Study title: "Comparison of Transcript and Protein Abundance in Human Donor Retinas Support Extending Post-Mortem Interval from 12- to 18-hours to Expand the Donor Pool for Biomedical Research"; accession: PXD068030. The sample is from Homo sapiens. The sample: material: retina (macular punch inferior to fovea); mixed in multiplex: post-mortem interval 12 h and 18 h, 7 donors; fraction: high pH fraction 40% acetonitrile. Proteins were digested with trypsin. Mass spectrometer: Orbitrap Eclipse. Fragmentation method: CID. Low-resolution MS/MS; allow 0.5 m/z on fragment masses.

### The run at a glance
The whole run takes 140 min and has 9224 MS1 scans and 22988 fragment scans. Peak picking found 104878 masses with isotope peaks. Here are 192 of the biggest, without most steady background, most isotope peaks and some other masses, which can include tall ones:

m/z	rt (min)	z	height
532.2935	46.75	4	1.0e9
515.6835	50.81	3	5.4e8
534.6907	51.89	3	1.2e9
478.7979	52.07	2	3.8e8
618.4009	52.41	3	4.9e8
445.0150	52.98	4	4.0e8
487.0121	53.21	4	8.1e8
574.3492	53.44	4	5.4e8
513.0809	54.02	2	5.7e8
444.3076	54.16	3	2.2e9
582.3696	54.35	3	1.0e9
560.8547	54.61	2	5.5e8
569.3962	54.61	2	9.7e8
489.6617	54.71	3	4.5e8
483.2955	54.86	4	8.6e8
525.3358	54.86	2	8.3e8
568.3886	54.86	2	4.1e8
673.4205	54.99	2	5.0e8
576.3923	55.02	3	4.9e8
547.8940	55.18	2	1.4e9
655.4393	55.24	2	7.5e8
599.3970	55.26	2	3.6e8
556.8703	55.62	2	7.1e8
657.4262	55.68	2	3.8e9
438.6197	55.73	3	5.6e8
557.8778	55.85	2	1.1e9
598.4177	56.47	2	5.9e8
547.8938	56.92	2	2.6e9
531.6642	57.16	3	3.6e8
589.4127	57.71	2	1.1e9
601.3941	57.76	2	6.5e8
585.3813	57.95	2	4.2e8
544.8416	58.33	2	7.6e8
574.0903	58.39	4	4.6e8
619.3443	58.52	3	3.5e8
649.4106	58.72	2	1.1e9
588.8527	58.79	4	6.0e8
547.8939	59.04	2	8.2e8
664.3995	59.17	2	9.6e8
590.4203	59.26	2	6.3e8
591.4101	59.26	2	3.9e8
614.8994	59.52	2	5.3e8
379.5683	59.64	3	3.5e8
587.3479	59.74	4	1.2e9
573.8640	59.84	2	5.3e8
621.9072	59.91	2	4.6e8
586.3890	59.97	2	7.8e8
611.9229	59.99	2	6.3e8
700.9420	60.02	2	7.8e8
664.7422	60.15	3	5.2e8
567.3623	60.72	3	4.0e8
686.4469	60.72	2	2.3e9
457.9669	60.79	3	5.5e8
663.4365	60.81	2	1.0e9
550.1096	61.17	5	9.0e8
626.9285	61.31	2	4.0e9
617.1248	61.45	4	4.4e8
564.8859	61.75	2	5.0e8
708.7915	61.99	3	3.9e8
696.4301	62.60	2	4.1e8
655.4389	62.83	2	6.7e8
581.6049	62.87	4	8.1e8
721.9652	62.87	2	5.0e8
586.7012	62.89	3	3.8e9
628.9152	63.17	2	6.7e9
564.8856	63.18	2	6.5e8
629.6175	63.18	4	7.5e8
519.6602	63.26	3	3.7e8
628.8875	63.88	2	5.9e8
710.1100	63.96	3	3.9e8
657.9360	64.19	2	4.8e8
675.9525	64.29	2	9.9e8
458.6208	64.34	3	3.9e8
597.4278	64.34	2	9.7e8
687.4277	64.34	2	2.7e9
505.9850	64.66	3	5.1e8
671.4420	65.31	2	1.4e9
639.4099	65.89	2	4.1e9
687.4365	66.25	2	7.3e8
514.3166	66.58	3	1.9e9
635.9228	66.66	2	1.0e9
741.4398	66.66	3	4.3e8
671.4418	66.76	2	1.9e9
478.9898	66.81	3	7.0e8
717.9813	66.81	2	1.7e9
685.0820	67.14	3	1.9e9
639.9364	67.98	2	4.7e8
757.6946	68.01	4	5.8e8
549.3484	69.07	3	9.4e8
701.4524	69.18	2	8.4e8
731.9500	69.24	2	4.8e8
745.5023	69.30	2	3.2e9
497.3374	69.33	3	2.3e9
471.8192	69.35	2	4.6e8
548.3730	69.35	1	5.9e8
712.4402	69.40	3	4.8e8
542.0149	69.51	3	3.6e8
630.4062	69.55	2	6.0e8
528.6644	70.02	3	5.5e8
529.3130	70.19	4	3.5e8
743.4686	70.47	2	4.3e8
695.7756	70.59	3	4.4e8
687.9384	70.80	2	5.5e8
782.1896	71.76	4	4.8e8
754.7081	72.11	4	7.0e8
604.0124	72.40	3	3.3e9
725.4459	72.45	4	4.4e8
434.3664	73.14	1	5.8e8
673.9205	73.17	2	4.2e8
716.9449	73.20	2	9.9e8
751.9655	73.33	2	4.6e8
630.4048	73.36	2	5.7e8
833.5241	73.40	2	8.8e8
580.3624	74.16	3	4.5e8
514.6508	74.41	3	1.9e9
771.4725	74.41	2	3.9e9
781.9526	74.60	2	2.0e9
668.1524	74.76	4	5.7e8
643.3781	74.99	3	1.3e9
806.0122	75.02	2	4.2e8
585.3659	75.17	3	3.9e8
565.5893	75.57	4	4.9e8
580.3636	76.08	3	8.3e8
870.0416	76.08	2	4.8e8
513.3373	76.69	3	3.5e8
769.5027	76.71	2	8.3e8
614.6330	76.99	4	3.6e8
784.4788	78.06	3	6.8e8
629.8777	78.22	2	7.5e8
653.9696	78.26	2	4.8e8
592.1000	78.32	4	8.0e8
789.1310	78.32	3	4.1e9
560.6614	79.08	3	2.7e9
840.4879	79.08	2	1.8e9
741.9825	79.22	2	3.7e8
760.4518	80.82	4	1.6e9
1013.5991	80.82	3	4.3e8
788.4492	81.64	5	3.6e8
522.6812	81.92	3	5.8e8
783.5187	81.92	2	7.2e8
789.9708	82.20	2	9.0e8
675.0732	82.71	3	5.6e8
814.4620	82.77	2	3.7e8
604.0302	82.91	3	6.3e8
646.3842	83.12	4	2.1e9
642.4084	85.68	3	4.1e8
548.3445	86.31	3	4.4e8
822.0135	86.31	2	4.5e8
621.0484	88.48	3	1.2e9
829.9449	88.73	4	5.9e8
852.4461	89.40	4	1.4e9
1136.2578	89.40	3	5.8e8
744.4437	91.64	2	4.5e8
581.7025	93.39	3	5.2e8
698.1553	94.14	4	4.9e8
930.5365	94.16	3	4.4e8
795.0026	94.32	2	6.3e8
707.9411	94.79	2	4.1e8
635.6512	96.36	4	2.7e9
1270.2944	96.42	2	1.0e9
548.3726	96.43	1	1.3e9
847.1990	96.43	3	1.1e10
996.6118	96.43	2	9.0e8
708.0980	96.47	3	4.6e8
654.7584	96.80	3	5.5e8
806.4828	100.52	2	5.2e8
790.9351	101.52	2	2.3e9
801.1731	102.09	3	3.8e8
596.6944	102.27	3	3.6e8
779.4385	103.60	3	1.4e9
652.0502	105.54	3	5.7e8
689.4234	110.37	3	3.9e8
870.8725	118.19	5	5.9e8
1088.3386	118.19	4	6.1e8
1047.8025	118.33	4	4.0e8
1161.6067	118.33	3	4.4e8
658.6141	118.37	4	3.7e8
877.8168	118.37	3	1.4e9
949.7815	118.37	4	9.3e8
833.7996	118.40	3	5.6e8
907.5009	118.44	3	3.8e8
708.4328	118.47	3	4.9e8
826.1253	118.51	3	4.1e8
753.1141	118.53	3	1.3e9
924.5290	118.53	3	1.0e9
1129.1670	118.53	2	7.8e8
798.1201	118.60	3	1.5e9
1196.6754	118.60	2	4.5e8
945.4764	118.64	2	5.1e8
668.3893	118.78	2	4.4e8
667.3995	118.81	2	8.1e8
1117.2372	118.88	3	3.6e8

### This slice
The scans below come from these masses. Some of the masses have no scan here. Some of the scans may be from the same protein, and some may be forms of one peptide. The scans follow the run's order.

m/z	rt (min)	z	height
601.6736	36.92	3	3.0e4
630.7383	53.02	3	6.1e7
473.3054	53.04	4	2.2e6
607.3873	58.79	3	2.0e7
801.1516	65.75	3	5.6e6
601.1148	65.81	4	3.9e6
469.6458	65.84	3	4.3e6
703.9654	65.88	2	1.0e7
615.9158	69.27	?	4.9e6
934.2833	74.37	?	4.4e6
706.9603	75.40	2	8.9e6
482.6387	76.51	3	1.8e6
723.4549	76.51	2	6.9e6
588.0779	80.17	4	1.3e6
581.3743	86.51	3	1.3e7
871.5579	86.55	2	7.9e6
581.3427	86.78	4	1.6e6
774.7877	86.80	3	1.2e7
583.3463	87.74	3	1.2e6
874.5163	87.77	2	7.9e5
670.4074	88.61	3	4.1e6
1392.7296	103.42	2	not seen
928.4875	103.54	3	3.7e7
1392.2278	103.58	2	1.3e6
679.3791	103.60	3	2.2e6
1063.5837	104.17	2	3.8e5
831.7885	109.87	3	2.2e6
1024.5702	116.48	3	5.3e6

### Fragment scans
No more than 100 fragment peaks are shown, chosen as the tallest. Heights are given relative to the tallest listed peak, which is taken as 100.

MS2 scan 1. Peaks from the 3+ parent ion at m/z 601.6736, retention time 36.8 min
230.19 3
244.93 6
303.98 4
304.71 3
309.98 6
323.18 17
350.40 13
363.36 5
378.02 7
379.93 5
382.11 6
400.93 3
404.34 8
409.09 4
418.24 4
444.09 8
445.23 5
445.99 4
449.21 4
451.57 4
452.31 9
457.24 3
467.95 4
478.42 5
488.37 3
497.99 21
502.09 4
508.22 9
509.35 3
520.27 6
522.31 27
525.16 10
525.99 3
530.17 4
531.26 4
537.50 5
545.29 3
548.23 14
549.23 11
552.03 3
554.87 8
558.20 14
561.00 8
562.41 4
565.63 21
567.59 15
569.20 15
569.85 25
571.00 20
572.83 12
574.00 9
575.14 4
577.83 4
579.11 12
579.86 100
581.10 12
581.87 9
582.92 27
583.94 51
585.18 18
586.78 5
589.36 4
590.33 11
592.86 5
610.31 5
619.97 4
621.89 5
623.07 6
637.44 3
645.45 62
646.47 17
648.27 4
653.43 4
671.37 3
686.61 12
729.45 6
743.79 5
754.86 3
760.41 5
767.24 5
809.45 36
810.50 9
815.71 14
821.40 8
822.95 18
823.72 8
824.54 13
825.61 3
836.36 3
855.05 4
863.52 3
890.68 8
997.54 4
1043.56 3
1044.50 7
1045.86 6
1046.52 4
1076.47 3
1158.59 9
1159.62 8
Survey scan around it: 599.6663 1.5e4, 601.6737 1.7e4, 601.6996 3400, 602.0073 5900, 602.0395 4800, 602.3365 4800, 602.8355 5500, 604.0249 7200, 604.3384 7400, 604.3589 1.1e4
ID: [TMTpro]-VGQGYPHDPPK[TMTpro] (prob. 99%)
Protein: NEDD8-conjugating enzyme Ubc12 (UBE2M, P61081)
Peak annotations:
323.18: y3++
404.34: b1
497.99: y6++
522.31: b7++
548.23: y2
589.36: b3
645.45: y3
760.41: y4
809.45: b5
810.50: b5 iso1
1043.56: b7
1158.59: b8
1159.62: b8 iso1

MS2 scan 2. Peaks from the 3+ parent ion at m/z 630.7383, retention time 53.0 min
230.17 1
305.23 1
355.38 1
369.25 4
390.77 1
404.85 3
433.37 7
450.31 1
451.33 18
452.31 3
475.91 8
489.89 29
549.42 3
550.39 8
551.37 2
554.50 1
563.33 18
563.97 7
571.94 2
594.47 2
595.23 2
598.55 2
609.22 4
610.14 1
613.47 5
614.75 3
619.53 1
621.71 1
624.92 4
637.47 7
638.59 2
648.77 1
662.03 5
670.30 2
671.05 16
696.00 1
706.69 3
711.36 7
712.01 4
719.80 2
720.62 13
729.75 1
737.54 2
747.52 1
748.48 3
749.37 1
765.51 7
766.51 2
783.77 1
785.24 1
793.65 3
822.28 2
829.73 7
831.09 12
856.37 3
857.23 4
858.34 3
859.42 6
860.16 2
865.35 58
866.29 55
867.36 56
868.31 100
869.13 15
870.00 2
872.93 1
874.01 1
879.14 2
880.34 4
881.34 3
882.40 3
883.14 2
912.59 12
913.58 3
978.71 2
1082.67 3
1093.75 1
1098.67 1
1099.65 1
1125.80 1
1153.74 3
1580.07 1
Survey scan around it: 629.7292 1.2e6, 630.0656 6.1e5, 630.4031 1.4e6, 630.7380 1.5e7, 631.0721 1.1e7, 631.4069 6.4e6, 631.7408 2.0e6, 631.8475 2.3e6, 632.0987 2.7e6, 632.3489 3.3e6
ID: [TMTpro]-K[TMTpro]AGIFQSVK[TMTpro] (prob. 99%)
Protein: Cytochrome c oxidase subunit 6C (COX6C, P09669)
Peak annotations:
369.25: b1++
404.85: b2++
451.33: y1
452.31: y1 iso1
489.89: b4++
550.39: y2
551.37: y2 iso1
563.33: b5++
637.47: y3
638.59: y3 iso1
662.03: b7-H2O++
671.05: b7++
720.62: b8++
737.54: b1
748.48: y4-NH3
749.37: y4-NH3 iso1
765.51: y4
766.51: y4 iso1
912.59: y5
913.58: y5 iso1
978.71: b4
1082.67: y7
1153.74: y8

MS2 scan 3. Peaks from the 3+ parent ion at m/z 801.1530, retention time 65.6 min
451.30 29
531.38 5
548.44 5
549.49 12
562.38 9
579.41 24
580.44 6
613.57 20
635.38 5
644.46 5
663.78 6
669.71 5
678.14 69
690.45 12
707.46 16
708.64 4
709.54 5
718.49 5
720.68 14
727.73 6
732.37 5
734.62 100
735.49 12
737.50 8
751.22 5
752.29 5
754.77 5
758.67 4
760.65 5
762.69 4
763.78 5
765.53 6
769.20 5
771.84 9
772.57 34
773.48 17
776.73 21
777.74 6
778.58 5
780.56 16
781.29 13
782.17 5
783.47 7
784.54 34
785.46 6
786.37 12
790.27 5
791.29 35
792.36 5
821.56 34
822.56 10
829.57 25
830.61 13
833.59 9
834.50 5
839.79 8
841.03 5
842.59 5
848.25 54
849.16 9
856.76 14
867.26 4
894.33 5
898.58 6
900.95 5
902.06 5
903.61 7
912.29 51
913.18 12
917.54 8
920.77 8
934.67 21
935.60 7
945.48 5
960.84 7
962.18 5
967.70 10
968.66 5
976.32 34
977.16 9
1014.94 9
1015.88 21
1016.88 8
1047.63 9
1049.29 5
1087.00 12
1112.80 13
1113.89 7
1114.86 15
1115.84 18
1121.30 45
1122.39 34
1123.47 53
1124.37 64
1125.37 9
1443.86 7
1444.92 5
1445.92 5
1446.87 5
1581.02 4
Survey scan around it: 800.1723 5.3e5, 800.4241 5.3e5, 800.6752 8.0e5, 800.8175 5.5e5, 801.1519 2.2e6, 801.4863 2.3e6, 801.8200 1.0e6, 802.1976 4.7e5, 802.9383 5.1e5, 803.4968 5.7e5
ID: [TMTpro]-K[TMTpro]FGGVQELLNQQK[TMTpro] (prob. 99%)
Protein: ADP-ribose glycohydrolase OARD1 (OARD1, Q9Y530)
Peak annotations:
451.30: y1
549.49: b5++
562.38: y2-NH3
579.41: y2
580.44: y2 iso1
613.57: b6++
678.14: b7++
690.45: y3-NH3
707.46: y3
708.64: y3 iso1
709.54: a1
734.62: b8++
737.50: b1
791.29: b9++
821.56: y4
822.56: y4 iso1
848.25: b10++
912.29: b11++
917.54: y5-NH3
934.67: y5
935.60: y5 iso1
976.32: b12++
1047.63: y6
1443.86: y10-NH3
1444.92: y10-NH3 iso1
1581.02: b9

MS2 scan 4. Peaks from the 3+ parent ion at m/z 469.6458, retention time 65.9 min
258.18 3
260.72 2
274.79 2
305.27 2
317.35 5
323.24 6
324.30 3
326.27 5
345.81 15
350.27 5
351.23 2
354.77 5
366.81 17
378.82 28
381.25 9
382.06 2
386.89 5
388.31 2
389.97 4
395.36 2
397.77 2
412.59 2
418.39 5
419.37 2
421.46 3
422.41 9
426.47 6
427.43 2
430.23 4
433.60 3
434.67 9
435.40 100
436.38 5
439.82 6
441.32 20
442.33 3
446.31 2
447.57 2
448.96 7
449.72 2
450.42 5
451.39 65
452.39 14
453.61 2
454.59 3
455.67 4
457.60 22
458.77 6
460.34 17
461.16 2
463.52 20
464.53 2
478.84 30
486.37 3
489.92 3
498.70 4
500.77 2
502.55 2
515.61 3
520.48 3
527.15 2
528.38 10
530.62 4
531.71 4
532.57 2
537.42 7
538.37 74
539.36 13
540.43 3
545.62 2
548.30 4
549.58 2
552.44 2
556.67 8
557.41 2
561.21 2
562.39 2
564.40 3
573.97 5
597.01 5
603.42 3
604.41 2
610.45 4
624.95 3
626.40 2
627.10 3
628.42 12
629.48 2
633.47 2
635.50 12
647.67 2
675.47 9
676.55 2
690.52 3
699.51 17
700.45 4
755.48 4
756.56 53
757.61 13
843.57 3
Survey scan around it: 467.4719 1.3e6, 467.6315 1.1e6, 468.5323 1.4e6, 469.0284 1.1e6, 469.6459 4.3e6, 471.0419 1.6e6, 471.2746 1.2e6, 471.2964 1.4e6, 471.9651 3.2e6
ID: [TMTpro]-IPLAGLSK[TMTpro] (prob. 99%)
Protein: Rap1 GTPase-activating protein 2 (RAP1GAP2, Q684P5)
Peak annotations:
345.81: y4-H2O++
378.82: b5++
381.25: y5-H2O++
418.39: b1
435.40: b6++
451.39: y1
452.39: y1 iso1
478.84: b7++
538.37: y2
539.36: y2 iso1
628.42: b3
629.48: b3 iso1
699.51: b4
700.45: b4 iso1
756.56: b5
757.61: b5 iso1

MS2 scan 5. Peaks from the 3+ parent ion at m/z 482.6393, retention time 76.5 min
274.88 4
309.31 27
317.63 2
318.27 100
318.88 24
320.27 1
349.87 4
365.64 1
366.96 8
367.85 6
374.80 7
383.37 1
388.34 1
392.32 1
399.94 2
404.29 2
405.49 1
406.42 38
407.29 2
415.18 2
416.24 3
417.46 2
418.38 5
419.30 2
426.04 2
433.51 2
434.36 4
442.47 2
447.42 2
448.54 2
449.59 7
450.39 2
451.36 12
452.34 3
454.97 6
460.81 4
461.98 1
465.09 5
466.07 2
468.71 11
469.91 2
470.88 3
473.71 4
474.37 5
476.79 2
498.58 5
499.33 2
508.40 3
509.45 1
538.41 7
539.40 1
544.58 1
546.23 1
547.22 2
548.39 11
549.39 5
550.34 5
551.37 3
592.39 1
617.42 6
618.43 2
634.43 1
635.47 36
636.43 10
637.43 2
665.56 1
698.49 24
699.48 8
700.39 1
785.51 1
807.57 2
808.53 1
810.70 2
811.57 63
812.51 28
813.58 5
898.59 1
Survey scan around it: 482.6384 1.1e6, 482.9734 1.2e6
ID: [TMTpro]-VFFLPSK[TMTpro] (prob. 99%)
Protein: Plexin-B2 (PLXNB2, O15031)
Peak annotations:
318.27: y3++
374.80: y4++
406.42: b4++
434.36: y1-NH3
451.36: y1
452.34: y1 iso1
538.41: y2
539.40: y2 iso1
617.42: y3-H2O
618.43: y3-H2O iso1
635.47: y3
636.43: y3 iso1
698.49: b3
699.48: b3 iso1
811.57: b4
812.51: b4 iso1

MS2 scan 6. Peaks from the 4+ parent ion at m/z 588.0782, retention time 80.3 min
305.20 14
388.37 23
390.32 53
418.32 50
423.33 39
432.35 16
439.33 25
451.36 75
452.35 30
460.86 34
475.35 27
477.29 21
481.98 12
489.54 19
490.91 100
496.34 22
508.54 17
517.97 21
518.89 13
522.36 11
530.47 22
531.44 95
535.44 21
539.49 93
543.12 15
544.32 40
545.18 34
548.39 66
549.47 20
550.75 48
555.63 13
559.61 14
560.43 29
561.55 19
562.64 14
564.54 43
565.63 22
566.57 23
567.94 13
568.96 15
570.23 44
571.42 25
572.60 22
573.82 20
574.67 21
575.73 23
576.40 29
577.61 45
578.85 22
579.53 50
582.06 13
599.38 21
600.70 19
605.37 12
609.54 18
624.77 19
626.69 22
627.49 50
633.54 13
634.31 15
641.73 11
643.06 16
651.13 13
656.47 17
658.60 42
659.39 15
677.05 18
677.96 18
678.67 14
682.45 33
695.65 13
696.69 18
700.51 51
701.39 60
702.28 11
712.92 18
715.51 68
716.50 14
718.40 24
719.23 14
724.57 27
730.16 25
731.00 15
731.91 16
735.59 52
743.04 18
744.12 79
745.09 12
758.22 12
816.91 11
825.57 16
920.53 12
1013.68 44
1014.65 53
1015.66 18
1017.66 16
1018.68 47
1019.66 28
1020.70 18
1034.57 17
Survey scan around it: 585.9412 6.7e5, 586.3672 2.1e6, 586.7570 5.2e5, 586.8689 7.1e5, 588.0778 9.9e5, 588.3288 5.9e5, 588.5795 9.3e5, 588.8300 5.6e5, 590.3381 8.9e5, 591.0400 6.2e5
ID: [TMTpro]-FFTYGNFPLEQHLK[TMTpro] (prob. 99%)
Protein: Presequence protease, mitochondrial (PITRM1, Q5JRX3)
Peak annotations:
451.36: y1
564.54: y2
599.38: b2
658.60: y8++
696.69: b9++
700.51: b3
701.39: y3
702.28: y3 iso1
715.51: y9++
744.12: y10++
920.53: b5
1034.57: b6

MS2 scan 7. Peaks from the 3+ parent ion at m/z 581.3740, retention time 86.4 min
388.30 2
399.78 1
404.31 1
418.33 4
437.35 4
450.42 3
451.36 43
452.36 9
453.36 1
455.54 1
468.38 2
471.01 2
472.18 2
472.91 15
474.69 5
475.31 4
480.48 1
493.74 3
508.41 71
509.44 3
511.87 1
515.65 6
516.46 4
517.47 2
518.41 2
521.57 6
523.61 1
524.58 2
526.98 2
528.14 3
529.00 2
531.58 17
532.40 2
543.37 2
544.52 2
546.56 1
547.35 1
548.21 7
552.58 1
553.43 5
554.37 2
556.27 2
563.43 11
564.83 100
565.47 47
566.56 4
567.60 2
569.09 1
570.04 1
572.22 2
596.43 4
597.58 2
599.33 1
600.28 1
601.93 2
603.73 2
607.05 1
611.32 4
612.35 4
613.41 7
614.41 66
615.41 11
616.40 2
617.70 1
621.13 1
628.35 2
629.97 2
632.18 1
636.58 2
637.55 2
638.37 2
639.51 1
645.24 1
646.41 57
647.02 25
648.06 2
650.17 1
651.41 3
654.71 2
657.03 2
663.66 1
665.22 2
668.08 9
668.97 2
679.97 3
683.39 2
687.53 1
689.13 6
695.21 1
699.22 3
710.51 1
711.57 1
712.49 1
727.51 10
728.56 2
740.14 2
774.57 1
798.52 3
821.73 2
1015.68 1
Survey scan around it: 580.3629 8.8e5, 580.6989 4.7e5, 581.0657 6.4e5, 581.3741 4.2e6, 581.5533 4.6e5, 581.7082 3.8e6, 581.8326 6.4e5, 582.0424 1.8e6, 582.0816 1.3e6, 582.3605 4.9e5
ID: [TMTpro]-VLSLGVAALYK[TMTpro] (prob. 99%)
Protein: Cytochrome c oxidase subunit 6C (COX6C, P09669)
Peak annotations:
451.36: y1
452.36: y1 iso1
472.91: b7++
508.41: b8++
564.83: b9++
596.43: y2-H2O
613.41: y9++
614.41: y2
615.41: y2 iso1
646.41: b10++
727.51: y3
728.56: y3 iso1
798.52: y4

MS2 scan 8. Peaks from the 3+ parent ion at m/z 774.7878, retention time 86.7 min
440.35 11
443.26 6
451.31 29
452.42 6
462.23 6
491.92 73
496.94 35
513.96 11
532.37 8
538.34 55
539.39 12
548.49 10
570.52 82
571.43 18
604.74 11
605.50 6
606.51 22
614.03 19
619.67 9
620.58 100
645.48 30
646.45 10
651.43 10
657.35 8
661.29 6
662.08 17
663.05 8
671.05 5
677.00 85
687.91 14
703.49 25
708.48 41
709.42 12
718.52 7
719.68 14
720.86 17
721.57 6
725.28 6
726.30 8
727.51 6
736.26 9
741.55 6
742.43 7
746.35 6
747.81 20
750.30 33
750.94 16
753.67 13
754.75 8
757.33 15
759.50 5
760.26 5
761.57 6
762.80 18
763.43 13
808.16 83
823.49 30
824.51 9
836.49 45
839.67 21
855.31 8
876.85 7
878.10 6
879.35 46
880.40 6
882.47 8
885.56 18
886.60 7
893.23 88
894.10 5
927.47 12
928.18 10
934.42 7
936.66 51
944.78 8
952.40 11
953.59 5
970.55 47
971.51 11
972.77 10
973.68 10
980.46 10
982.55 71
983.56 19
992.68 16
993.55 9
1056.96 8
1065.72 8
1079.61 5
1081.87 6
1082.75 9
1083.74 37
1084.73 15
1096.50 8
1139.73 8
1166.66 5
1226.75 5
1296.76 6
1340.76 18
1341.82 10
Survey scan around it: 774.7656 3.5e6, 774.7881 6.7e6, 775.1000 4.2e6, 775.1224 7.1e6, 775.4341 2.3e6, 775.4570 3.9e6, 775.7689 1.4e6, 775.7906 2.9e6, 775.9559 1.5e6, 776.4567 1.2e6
ID: [TMTpro]-GAVLPHFNVLFDGLSK[TMTpro] (prob. 99%)
Protein: Protein VAC14 homolog (VAC14, Q08AM6)
Peak annotations:
440.35: b6++
451.31: y1
452.42: y1 iso1
513.96: b7++
532.37: b3
538.34: y2
539.39: y2 iso1
620.58: b9++
645.48: b4
646.45: b4 iso1
651.43: y3
677.00: b10++
708.48: y4
709.42: y4 iso1
742.43: b5
750.30: b11++
808.16: b12++
823.49: y5
824.51: y5 iso1
836.49: b13++
839.67: y12++
893.23: b14++
927.47: b15-H2O++
936.66: b15++
970.55: y6
971.51: y6 iso1
1065.72: y7-H2O
1083.74: y7
1084.73: y7 iso1
1296.76: y9

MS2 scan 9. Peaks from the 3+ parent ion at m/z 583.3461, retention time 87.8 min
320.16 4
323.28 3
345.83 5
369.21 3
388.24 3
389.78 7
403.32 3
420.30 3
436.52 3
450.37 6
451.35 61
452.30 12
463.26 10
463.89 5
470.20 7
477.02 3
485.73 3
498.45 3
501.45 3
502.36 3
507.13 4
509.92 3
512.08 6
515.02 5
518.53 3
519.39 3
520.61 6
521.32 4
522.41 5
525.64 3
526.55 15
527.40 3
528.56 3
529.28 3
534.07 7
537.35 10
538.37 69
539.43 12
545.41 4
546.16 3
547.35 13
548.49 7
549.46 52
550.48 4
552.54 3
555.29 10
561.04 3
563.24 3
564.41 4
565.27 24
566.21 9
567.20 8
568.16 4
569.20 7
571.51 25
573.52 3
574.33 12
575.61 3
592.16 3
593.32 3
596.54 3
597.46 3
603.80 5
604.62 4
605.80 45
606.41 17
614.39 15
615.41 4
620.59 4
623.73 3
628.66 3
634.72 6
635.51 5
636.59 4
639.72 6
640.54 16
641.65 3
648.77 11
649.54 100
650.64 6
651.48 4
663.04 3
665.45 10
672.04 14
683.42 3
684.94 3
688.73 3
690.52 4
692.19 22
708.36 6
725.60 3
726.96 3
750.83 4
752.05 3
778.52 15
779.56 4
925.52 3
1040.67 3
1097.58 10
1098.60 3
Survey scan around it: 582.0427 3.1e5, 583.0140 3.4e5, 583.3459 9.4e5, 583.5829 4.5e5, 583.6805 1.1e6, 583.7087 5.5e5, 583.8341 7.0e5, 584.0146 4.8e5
Relative to scan 8, this peptide measures about 574.33 Da lighter. The peaks in common include scan 8's y1 and y2. Moved by the same mass, divided by the ion's charge: that scan's b11++ to 463.26 (b5++ here), b13++ to 549.46 (b7++ here), b14++ to 605.80 (b8++ here), b15++ to 649.54 (b9++ here).
ID: [TMTpro]-FNVLFDGLSK[TMTpro] (prob. 99%)
Protein: Protein VAC14 homolog (VAC14, Q08AM6)
Peak annotations:
451.35: y1
463.26: b5++
538.37: y2
539.43: y2 iso1
549.46: b7++
605.80: b8++
640.54: b9-H2O++ or y9-NH3++
648.77: y9++
649.54: b9++
665.45: b3
778.52: b4
779.56: b4 iso1
925.52: b5
1040.67: b6
1097.58: b7
1098.60: b7 iso1

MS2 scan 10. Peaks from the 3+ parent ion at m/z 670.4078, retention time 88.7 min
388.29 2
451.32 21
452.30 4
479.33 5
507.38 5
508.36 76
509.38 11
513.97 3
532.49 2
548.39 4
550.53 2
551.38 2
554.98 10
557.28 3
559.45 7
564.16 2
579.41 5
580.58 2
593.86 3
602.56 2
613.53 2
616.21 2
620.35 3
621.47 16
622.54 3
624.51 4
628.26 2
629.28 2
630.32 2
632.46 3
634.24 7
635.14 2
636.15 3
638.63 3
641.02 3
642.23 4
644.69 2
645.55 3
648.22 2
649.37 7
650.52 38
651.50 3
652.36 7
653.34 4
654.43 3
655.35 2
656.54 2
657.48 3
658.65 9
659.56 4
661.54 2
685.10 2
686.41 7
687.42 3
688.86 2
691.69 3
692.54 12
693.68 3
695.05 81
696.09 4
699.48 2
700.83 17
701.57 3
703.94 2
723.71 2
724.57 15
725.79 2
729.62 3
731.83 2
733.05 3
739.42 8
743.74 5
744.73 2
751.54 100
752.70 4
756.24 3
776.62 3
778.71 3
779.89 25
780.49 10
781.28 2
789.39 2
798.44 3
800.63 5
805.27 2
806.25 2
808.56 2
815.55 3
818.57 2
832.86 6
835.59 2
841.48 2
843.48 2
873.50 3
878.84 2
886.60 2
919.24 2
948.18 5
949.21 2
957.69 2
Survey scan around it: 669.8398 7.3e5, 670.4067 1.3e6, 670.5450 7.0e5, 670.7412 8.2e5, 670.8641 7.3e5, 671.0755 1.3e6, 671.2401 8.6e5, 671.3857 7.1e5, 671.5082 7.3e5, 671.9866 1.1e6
ID: [TMTpro]-GGLIGLAAC[Carbamidomethyl]SIALGK[TMTpro] (prob. 99%)
Protein: Protein VAC14 homolog (VAC14, Q08AM6)
Peak annotations:
451.32: y1
452.30: y1 iso1
508.36: y2
509.38: y2 iso1
621.47: y3
622.54: y3 iso1
650.52: b11-H2O++
692.54: y4
693.68: y4 iso1
695.05: b12++
739.42: y12++
751.54: b13++
779.89: b14++
886.60: b7
957.69: b8

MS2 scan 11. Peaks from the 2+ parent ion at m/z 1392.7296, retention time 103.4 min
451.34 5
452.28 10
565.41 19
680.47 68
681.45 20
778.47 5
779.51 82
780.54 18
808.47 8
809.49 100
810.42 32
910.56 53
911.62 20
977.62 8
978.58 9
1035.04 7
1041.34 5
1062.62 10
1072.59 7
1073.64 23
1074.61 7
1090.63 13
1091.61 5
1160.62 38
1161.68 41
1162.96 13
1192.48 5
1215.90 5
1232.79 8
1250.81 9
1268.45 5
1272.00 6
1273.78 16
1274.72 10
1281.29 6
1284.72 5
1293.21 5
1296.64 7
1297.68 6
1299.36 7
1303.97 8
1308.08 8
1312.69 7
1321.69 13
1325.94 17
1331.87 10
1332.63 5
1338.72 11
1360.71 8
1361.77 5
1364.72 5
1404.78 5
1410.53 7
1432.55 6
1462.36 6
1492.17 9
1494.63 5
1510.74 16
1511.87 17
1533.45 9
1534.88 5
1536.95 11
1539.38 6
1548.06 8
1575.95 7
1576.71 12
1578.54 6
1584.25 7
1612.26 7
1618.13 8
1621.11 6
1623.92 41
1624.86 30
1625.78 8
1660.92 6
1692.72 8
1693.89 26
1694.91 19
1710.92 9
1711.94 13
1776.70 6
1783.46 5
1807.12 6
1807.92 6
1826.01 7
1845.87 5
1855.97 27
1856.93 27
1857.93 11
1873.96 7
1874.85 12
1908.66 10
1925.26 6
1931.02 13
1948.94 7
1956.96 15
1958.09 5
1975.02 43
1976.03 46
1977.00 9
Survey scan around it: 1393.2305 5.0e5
ID: [TMTpro]-FIDVPTLC[Carbamidomethyl]EMLSYTPSSSK[TMTpro] picked at isotope +1 (prob. 99%)
Protein: Mannose-6-phosphate isomerase (MPI, P34949)
Peak annotations:
451.34: y1
452.28: b1
565.41: b2
680.47: b3
681.45: b3 iso1
779.51: b4
780.54: b4 iso1
809.49: y5
810.42: y5 iso1
910.56: y6
911.62: y6 iso1
977.62: b6
1062.62: a7
1072.59: b7-H2O
1073.64: y7
1074.61: y7 iso1
1090.63: b7
1091.61: b7 iso1
1160.62: y8
1232.79: b8-H2O
1250.81: b8
1273.78: y9
1274.72: y9 iso1
1404.78: y10
1510.74: b10
1511.87: b10 iso1
1623.92: b11
1624.86: b11 iso1
1693.89: y12
1694.91: y12 iso1
1710.92: b12
1855.97: b13-H2O
1856.93: b13-H2O iso1
1873.96: b13
1956.96: b14-H2O
1958.09: b14-H2O iso1
1975.02: b14
1976.03: b14 iso1

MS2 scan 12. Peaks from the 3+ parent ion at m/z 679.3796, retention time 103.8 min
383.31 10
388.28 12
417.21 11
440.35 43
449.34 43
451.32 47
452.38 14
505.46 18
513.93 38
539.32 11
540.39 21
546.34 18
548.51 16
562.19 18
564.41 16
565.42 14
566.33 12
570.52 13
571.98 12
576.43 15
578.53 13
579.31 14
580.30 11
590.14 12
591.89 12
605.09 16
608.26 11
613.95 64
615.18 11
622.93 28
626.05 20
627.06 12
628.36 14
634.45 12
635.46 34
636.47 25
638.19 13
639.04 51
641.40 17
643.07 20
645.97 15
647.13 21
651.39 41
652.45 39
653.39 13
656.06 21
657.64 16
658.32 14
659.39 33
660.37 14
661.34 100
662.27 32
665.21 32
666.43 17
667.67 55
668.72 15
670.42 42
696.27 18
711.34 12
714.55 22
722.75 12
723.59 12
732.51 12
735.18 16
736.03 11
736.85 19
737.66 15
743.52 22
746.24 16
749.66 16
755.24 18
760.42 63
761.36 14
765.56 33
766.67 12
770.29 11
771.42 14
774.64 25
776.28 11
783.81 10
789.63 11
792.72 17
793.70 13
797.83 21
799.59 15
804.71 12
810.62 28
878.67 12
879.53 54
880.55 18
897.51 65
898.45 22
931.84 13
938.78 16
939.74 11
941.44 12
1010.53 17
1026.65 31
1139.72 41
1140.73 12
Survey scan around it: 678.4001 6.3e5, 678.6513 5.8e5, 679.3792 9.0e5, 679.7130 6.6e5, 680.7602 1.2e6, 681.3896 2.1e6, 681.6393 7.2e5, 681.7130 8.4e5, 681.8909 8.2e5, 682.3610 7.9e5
ID: [TMTpro]-SFLINFIHTLENQR (prob. 99%)
Protein: Plexin-B2 (PLXNB2, O15031)
Peak annotations:
417.21: y3
449.34: y7++
539.32: b2
546.34: y4
570.52: b7++ or y9-H2O++
579.31: y9++
634.45: b3-H2O
639.04: b8++
641.40: y5-H2O
659.39: y5
660.37: y5 iso1
746.24: b10++
749.66: y12++
760.42: y6
761.36: y6 iso1
765.56: b4
766.67: b4 iso1
810.62: b11++
879.53: b5
880.55: b5 iso1
897.51: y7
898.45: y7 iso1
931.84: b13++
1010.53: y8
1026.65: b6
1139.72: b7
1140.73: b7 iso1

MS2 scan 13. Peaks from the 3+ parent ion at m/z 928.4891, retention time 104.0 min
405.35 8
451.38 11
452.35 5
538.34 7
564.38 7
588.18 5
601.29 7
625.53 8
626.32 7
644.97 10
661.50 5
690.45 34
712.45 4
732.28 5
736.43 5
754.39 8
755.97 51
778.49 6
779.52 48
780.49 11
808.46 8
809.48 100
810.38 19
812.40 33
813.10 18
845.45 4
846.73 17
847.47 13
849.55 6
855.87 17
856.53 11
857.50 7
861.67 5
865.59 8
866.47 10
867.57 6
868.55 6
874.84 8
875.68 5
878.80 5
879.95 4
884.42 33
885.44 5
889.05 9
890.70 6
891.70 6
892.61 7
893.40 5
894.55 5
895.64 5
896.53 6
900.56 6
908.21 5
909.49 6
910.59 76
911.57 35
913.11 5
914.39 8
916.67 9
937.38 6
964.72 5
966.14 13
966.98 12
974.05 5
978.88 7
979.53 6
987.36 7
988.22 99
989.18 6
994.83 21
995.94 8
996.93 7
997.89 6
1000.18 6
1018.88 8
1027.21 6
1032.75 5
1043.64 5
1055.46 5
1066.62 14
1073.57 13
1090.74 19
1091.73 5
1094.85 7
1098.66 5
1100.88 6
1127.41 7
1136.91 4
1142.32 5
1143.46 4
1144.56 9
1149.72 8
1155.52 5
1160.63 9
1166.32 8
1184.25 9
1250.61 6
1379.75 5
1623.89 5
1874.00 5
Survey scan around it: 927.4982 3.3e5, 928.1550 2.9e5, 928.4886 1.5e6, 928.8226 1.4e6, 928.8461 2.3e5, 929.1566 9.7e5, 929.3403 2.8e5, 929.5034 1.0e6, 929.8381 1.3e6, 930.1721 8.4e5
ID: [TMTpro]-FIDVPTLC[Carbamidomethyl]EMLSYTPSSSK[TMTpro] (prob. 99%)
Protein: Mannose-6-phosphate isomerase (MPI, P34949)
Peak annotations:
405.35: y5++
451.38: y1
538.34: y2
625.53: y3
690.45: b9++
712.45: y4
755.97: b10++
779.52: b4
780.49: b4 iso1
809.48: y5
810.38: y5 iso1
812.40: b11++
847.47: y12++
855.87: b12++
892.61: y6-H2O
910.59: y6
911.57: y6 iso1
988.22: b14++
1073.57: y7
1090.74: b7
1091.73: b7 iso1
1160.63: y8
1379.75: b9
1623.89: b11
1874.00: b13

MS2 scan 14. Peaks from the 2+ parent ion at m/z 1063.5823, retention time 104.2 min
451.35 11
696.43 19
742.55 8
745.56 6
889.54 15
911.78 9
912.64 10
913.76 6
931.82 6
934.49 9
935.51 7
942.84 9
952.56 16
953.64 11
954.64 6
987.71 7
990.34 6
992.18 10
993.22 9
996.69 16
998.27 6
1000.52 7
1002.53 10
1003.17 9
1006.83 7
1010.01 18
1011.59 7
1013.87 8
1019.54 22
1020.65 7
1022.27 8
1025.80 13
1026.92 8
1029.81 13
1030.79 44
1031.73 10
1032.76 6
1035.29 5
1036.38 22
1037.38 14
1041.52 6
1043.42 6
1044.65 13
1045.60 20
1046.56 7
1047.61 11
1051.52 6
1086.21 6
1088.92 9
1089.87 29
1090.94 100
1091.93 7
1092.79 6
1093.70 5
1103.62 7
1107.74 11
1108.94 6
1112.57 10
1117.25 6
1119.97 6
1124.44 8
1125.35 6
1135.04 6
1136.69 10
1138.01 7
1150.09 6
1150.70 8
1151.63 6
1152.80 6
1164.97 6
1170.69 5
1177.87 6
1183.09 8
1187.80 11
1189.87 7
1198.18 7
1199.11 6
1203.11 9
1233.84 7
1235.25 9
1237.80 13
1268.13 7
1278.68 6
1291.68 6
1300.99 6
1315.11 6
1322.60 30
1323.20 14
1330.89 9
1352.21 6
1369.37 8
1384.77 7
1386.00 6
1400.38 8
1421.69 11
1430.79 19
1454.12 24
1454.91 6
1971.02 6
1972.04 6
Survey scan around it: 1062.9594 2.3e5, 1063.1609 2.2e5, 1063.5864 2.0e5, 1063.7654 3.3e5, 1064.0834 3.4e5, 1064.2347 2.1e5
ID: [TMTpro]-YLDGWNAIFSFGK[TMTpro] (prob. 90%)
Protein: Sterol 26-hydroxylase, mitochondrial (CYP27A1, Q02318)
Peak annotations:
451.35: y1
696.43: b3
742.55: y4
889.54: y5
1002.53: y6
1170.69: y8-NH3
1187.80: y8
1237.80: b8
1384.77: b9
1430.79: y10

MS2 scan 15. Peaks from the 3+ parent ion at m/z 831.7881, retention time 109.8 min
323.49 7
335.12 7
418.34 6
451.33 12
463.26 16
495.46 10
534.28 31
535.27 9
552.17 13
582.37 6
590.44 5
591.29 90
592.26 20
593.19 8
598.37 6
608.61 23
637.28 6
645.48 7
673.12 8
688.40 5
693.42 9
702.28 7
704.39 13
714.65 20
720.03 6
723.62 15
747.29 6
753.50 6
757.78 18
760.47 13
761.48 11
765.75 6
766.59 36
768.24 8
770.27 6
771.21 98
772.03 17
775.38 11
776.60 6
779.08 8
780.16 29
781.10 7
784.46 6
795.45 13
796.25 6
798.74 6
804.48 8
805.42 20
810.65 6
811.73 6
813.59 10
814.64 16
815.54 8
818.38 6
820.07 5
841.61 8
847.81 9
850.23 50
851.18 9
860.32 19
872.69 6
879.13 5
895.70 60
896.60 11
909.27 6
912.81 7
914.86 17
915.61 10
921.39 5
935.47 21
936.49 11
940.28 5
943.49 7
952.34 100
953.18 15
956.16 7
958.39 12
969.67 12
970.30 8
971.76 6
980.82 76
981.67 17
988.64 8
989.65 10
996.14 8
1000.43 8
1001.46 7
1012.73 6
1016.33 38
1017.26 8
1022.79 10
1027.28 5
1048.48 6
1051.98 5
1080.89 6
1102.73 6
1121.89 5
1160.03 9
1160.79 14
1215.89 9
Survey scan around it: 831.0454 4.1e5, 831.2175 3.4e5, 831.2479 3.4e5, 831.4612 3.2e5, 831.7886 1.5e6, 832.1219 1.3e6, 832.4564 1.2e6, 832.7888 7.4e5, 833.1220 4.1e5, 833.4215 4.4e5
ID: [TMTpro]-ITAQTAVLIETLC[Carbamidomethyl]ALGAQC[Carbamidomethyl]R (prob. 99%)
Protein: S-adenosylhomocysteine hydrolase-like protein 1 (AHCYL1, O43865)
Peak annotations:
335.12: y2
418.34: b1
463.26: y3
534.28: y4
535.27: y4 iso1
590.44: b3
591.29: y5
592.26: y5 iso1
673.12: b10++
704.39: y6
714.65: b11-H2O++
723.62: b11++
771.21: b12-H2O++
775.38: y7
780.16: b12++
860.32: b13++
895.70: b14++
935.47: y8
936.49: y8 iso1
952.34: b15++ or y17++
980.82: b16++
989.65: b7
1016.33: b17++
1048.48: y9
1102.73: b8
1160.03: b19++
1215.89: b9

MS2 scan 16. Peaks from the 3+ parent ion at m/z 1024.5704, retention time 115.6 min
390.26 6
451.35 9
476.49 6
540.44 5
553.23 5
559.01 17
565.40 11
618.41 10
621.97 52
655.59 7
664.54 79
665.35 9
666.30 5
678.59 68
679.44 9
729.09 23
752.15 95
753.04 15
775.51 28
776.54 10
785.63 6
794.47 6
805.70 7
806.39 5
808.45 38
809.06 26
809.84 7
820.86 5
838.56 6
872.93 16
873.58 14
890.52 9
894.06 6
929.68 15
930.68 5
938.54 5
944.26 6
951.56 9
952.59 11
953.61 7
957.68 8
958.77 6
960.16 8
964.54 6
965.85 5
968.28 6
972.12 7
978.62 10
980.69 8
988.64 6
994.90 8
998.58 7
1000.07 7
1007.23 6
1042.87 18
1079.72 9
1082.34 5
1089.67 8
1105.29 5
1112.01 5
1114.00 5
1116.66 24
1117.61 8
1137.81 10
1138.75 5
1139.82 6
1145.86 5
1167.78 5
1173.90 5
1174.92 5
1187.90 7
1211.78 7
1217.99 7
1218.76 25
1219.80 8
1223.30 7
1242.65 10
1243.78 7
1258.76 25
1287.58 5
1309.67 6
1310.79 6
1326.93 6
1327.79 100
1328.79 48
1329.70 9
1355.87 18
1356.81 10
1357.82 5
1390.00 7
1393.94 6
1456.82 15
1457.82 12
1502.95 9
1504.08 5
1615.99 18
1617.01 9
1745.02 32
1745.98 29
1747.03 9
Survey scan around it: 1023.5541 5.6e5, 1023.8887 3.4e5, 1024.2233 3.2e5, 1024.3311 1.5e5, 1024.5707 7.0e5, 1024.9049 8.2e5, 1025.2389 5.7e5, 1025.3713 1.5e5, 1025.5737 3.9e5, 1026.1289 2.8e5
ID: [TMTpro]-SIIYGLQYLFLEPNPEDPLNK[TMTpro] (prob. 99%)
Protein: NEDD8-conjugating enzyme Ubc12 (UBE2M, P61081)
Peak annotations:
451.35: y1
559.01: y7++
565.40: y2
618.41: b3
621.97: b8++
664.54: y9++
678.59: y3
679.44: y3 iso1
729.09: y10++
752.15: b10++
775.51: y4
776.54: y4 iso1
785.63: y11++
808.45: b11++
838.56: b5
872.93: b12++
890.52: y5
951.56: b6
978.62: b14++
1079.72: b7
1116.66: y7
1218.76: y18-H2O++
1242.65: b8
1243.78: b8 iso1
1309.67: y9-H2O
1327.79: y9
1328.79: y9 iso1
1355.87: b9
1356.81: b9 iso1
1456.82: y10
1457.82: y10 iso1
1502.95: b10
1504.08: b10 iso1
1615.99: b11
1617.01: b11 iso1
1745.02: b12
1745.98: b12 iso1

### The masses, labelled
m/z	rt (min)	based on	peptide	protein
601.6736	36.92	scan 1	[TMTpro]-VGQGYPHDPPK[TMTpro]	UBE2M
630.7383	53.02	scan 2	[TMTpro]-K[TMTpro]AGIFQSVK[TMTpro]	COX6C
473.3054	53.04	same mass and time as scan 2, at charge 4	[TMTpro]-K[TMTpro]AGIFQSVK[TMTpro]	COX6C
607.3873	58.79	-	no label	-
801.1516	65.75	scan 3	[TMTpro]-K[TMTpro]FGGVQELLNQQK[TMTpro]	OARD1
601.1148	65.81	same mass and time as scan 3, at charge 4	[TMTpro]-K[TMTpro]FGGVQELLNQQK[TMTpro]	OARD1
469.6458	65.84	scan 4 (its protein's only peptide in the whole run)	[TMTpro]-IPLAGLSK[TMTpro]	RAP1GAP2 (rests on one peptide)
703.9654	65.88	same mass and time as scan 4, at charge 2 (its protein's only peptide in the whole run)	[TMTpro]-IPLAGLSK[TMTpro]	RAP1GAP2 (rests on one peptide)
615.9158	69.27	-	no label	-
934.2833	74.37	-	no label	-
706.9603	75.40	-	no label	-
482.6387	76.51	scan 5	[TMTpro]-VFFLPSK[TMTpro]	PLXNB2
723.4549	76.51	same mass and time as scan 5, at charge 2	[TMTpro]-VFFLPSK[TMTpro]	PLXNB2
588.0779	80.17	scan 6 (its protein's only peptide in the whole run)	[TMTpro]-FFTYGNFPLEQHLK[TMTpro]	PITRM1 (rests on one peptide)
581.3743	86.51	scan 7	[TMTpro]-VLSLGVAALYK[TMTpro]	COX6C
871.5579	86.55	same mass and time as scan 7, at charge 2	[TMTpro]-VLSLGVAALYK[TMTpro]	COX6C
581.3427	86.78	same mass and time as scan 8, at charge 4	[TMTpro]-GAVLPHFNVLFDGLSK[TMTpro]	VAC14
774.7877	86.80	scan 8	[TMTpro]-GAVLPHFNVLFDGLSK[TMTpro]	VAC14
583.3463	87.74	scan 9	[TMTpro]-FNVLFDGLSK[TMTpro]	VAC14
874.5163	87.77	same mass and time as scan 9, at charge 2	[TMTpro]-FNVLFDGLSK[TMTpro]	VAC14
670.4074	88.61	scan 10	[TMTpro]-GGLIGLAAC[Carbamidomethyl]SIALGK[TMTpro]	VAC14
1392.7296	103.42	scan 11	[TMTpro]-FIDVPTLC[Carbamidomethyl]EMLSYTPSSSK[TMTpro] picked at isotope +1	MPI
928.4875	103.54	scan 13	[TMTpro]-FIDVPTLC[Carbamidomethyl]EMLSYTPSSSK[TMTpro]	MPI
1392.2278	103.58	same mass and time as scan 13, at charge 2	[TMTpro]-FIDVPTLC[Carbamidomethyl]EMLSYTPSSSK[TMTpro]	MPI
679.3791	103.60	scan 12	[TMTpro]-SFLINFIHTLENQR	PLXNB2
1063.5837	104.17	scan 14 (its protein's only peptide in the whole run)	[TMTpro]-YLDGWNAIFSFGK[TMTpro]	CYP27A1 (rests on one peptide)
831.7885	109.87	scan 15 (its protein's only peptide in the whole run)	[TMTpro]-ITAQTAVLIETLC[Carbamidomethyl]ALGAQC[Carbamidomethyl]R	AHCYL1 (rests on one peptide)
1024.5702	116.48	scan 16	[TMTpro]-SIIYGLQYLFLEPNPEDPLNK[TMTpro]	UBE2M

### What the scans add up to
- Scans 1 and 16: 2 peptides of NEDD8-conjugating enzyme Ubc12 (UBE2M, P61081). These scans cover residues 82-92 and 127-147 of its 183 residues.
- Scans 2 and 7: 2 peptides of Cytochrome c oxidase subunit 6C (COX6C, P09669). These scans cover residues 28-38 and 67-75 of its 75 residues.
- Scans 5 and 12: 2 peptides of Plexin-B2 (PLXNB2, O15031). These scans cover residues 1284-1290 and 1327-1340 of its 1838 residues.
- Scans 8, 9 and 10: 3 peptides of Protein VAC14 homolog (VAC14, Q08AM6). These scans cover residues 71-85 and 126-141 of its 782 residues.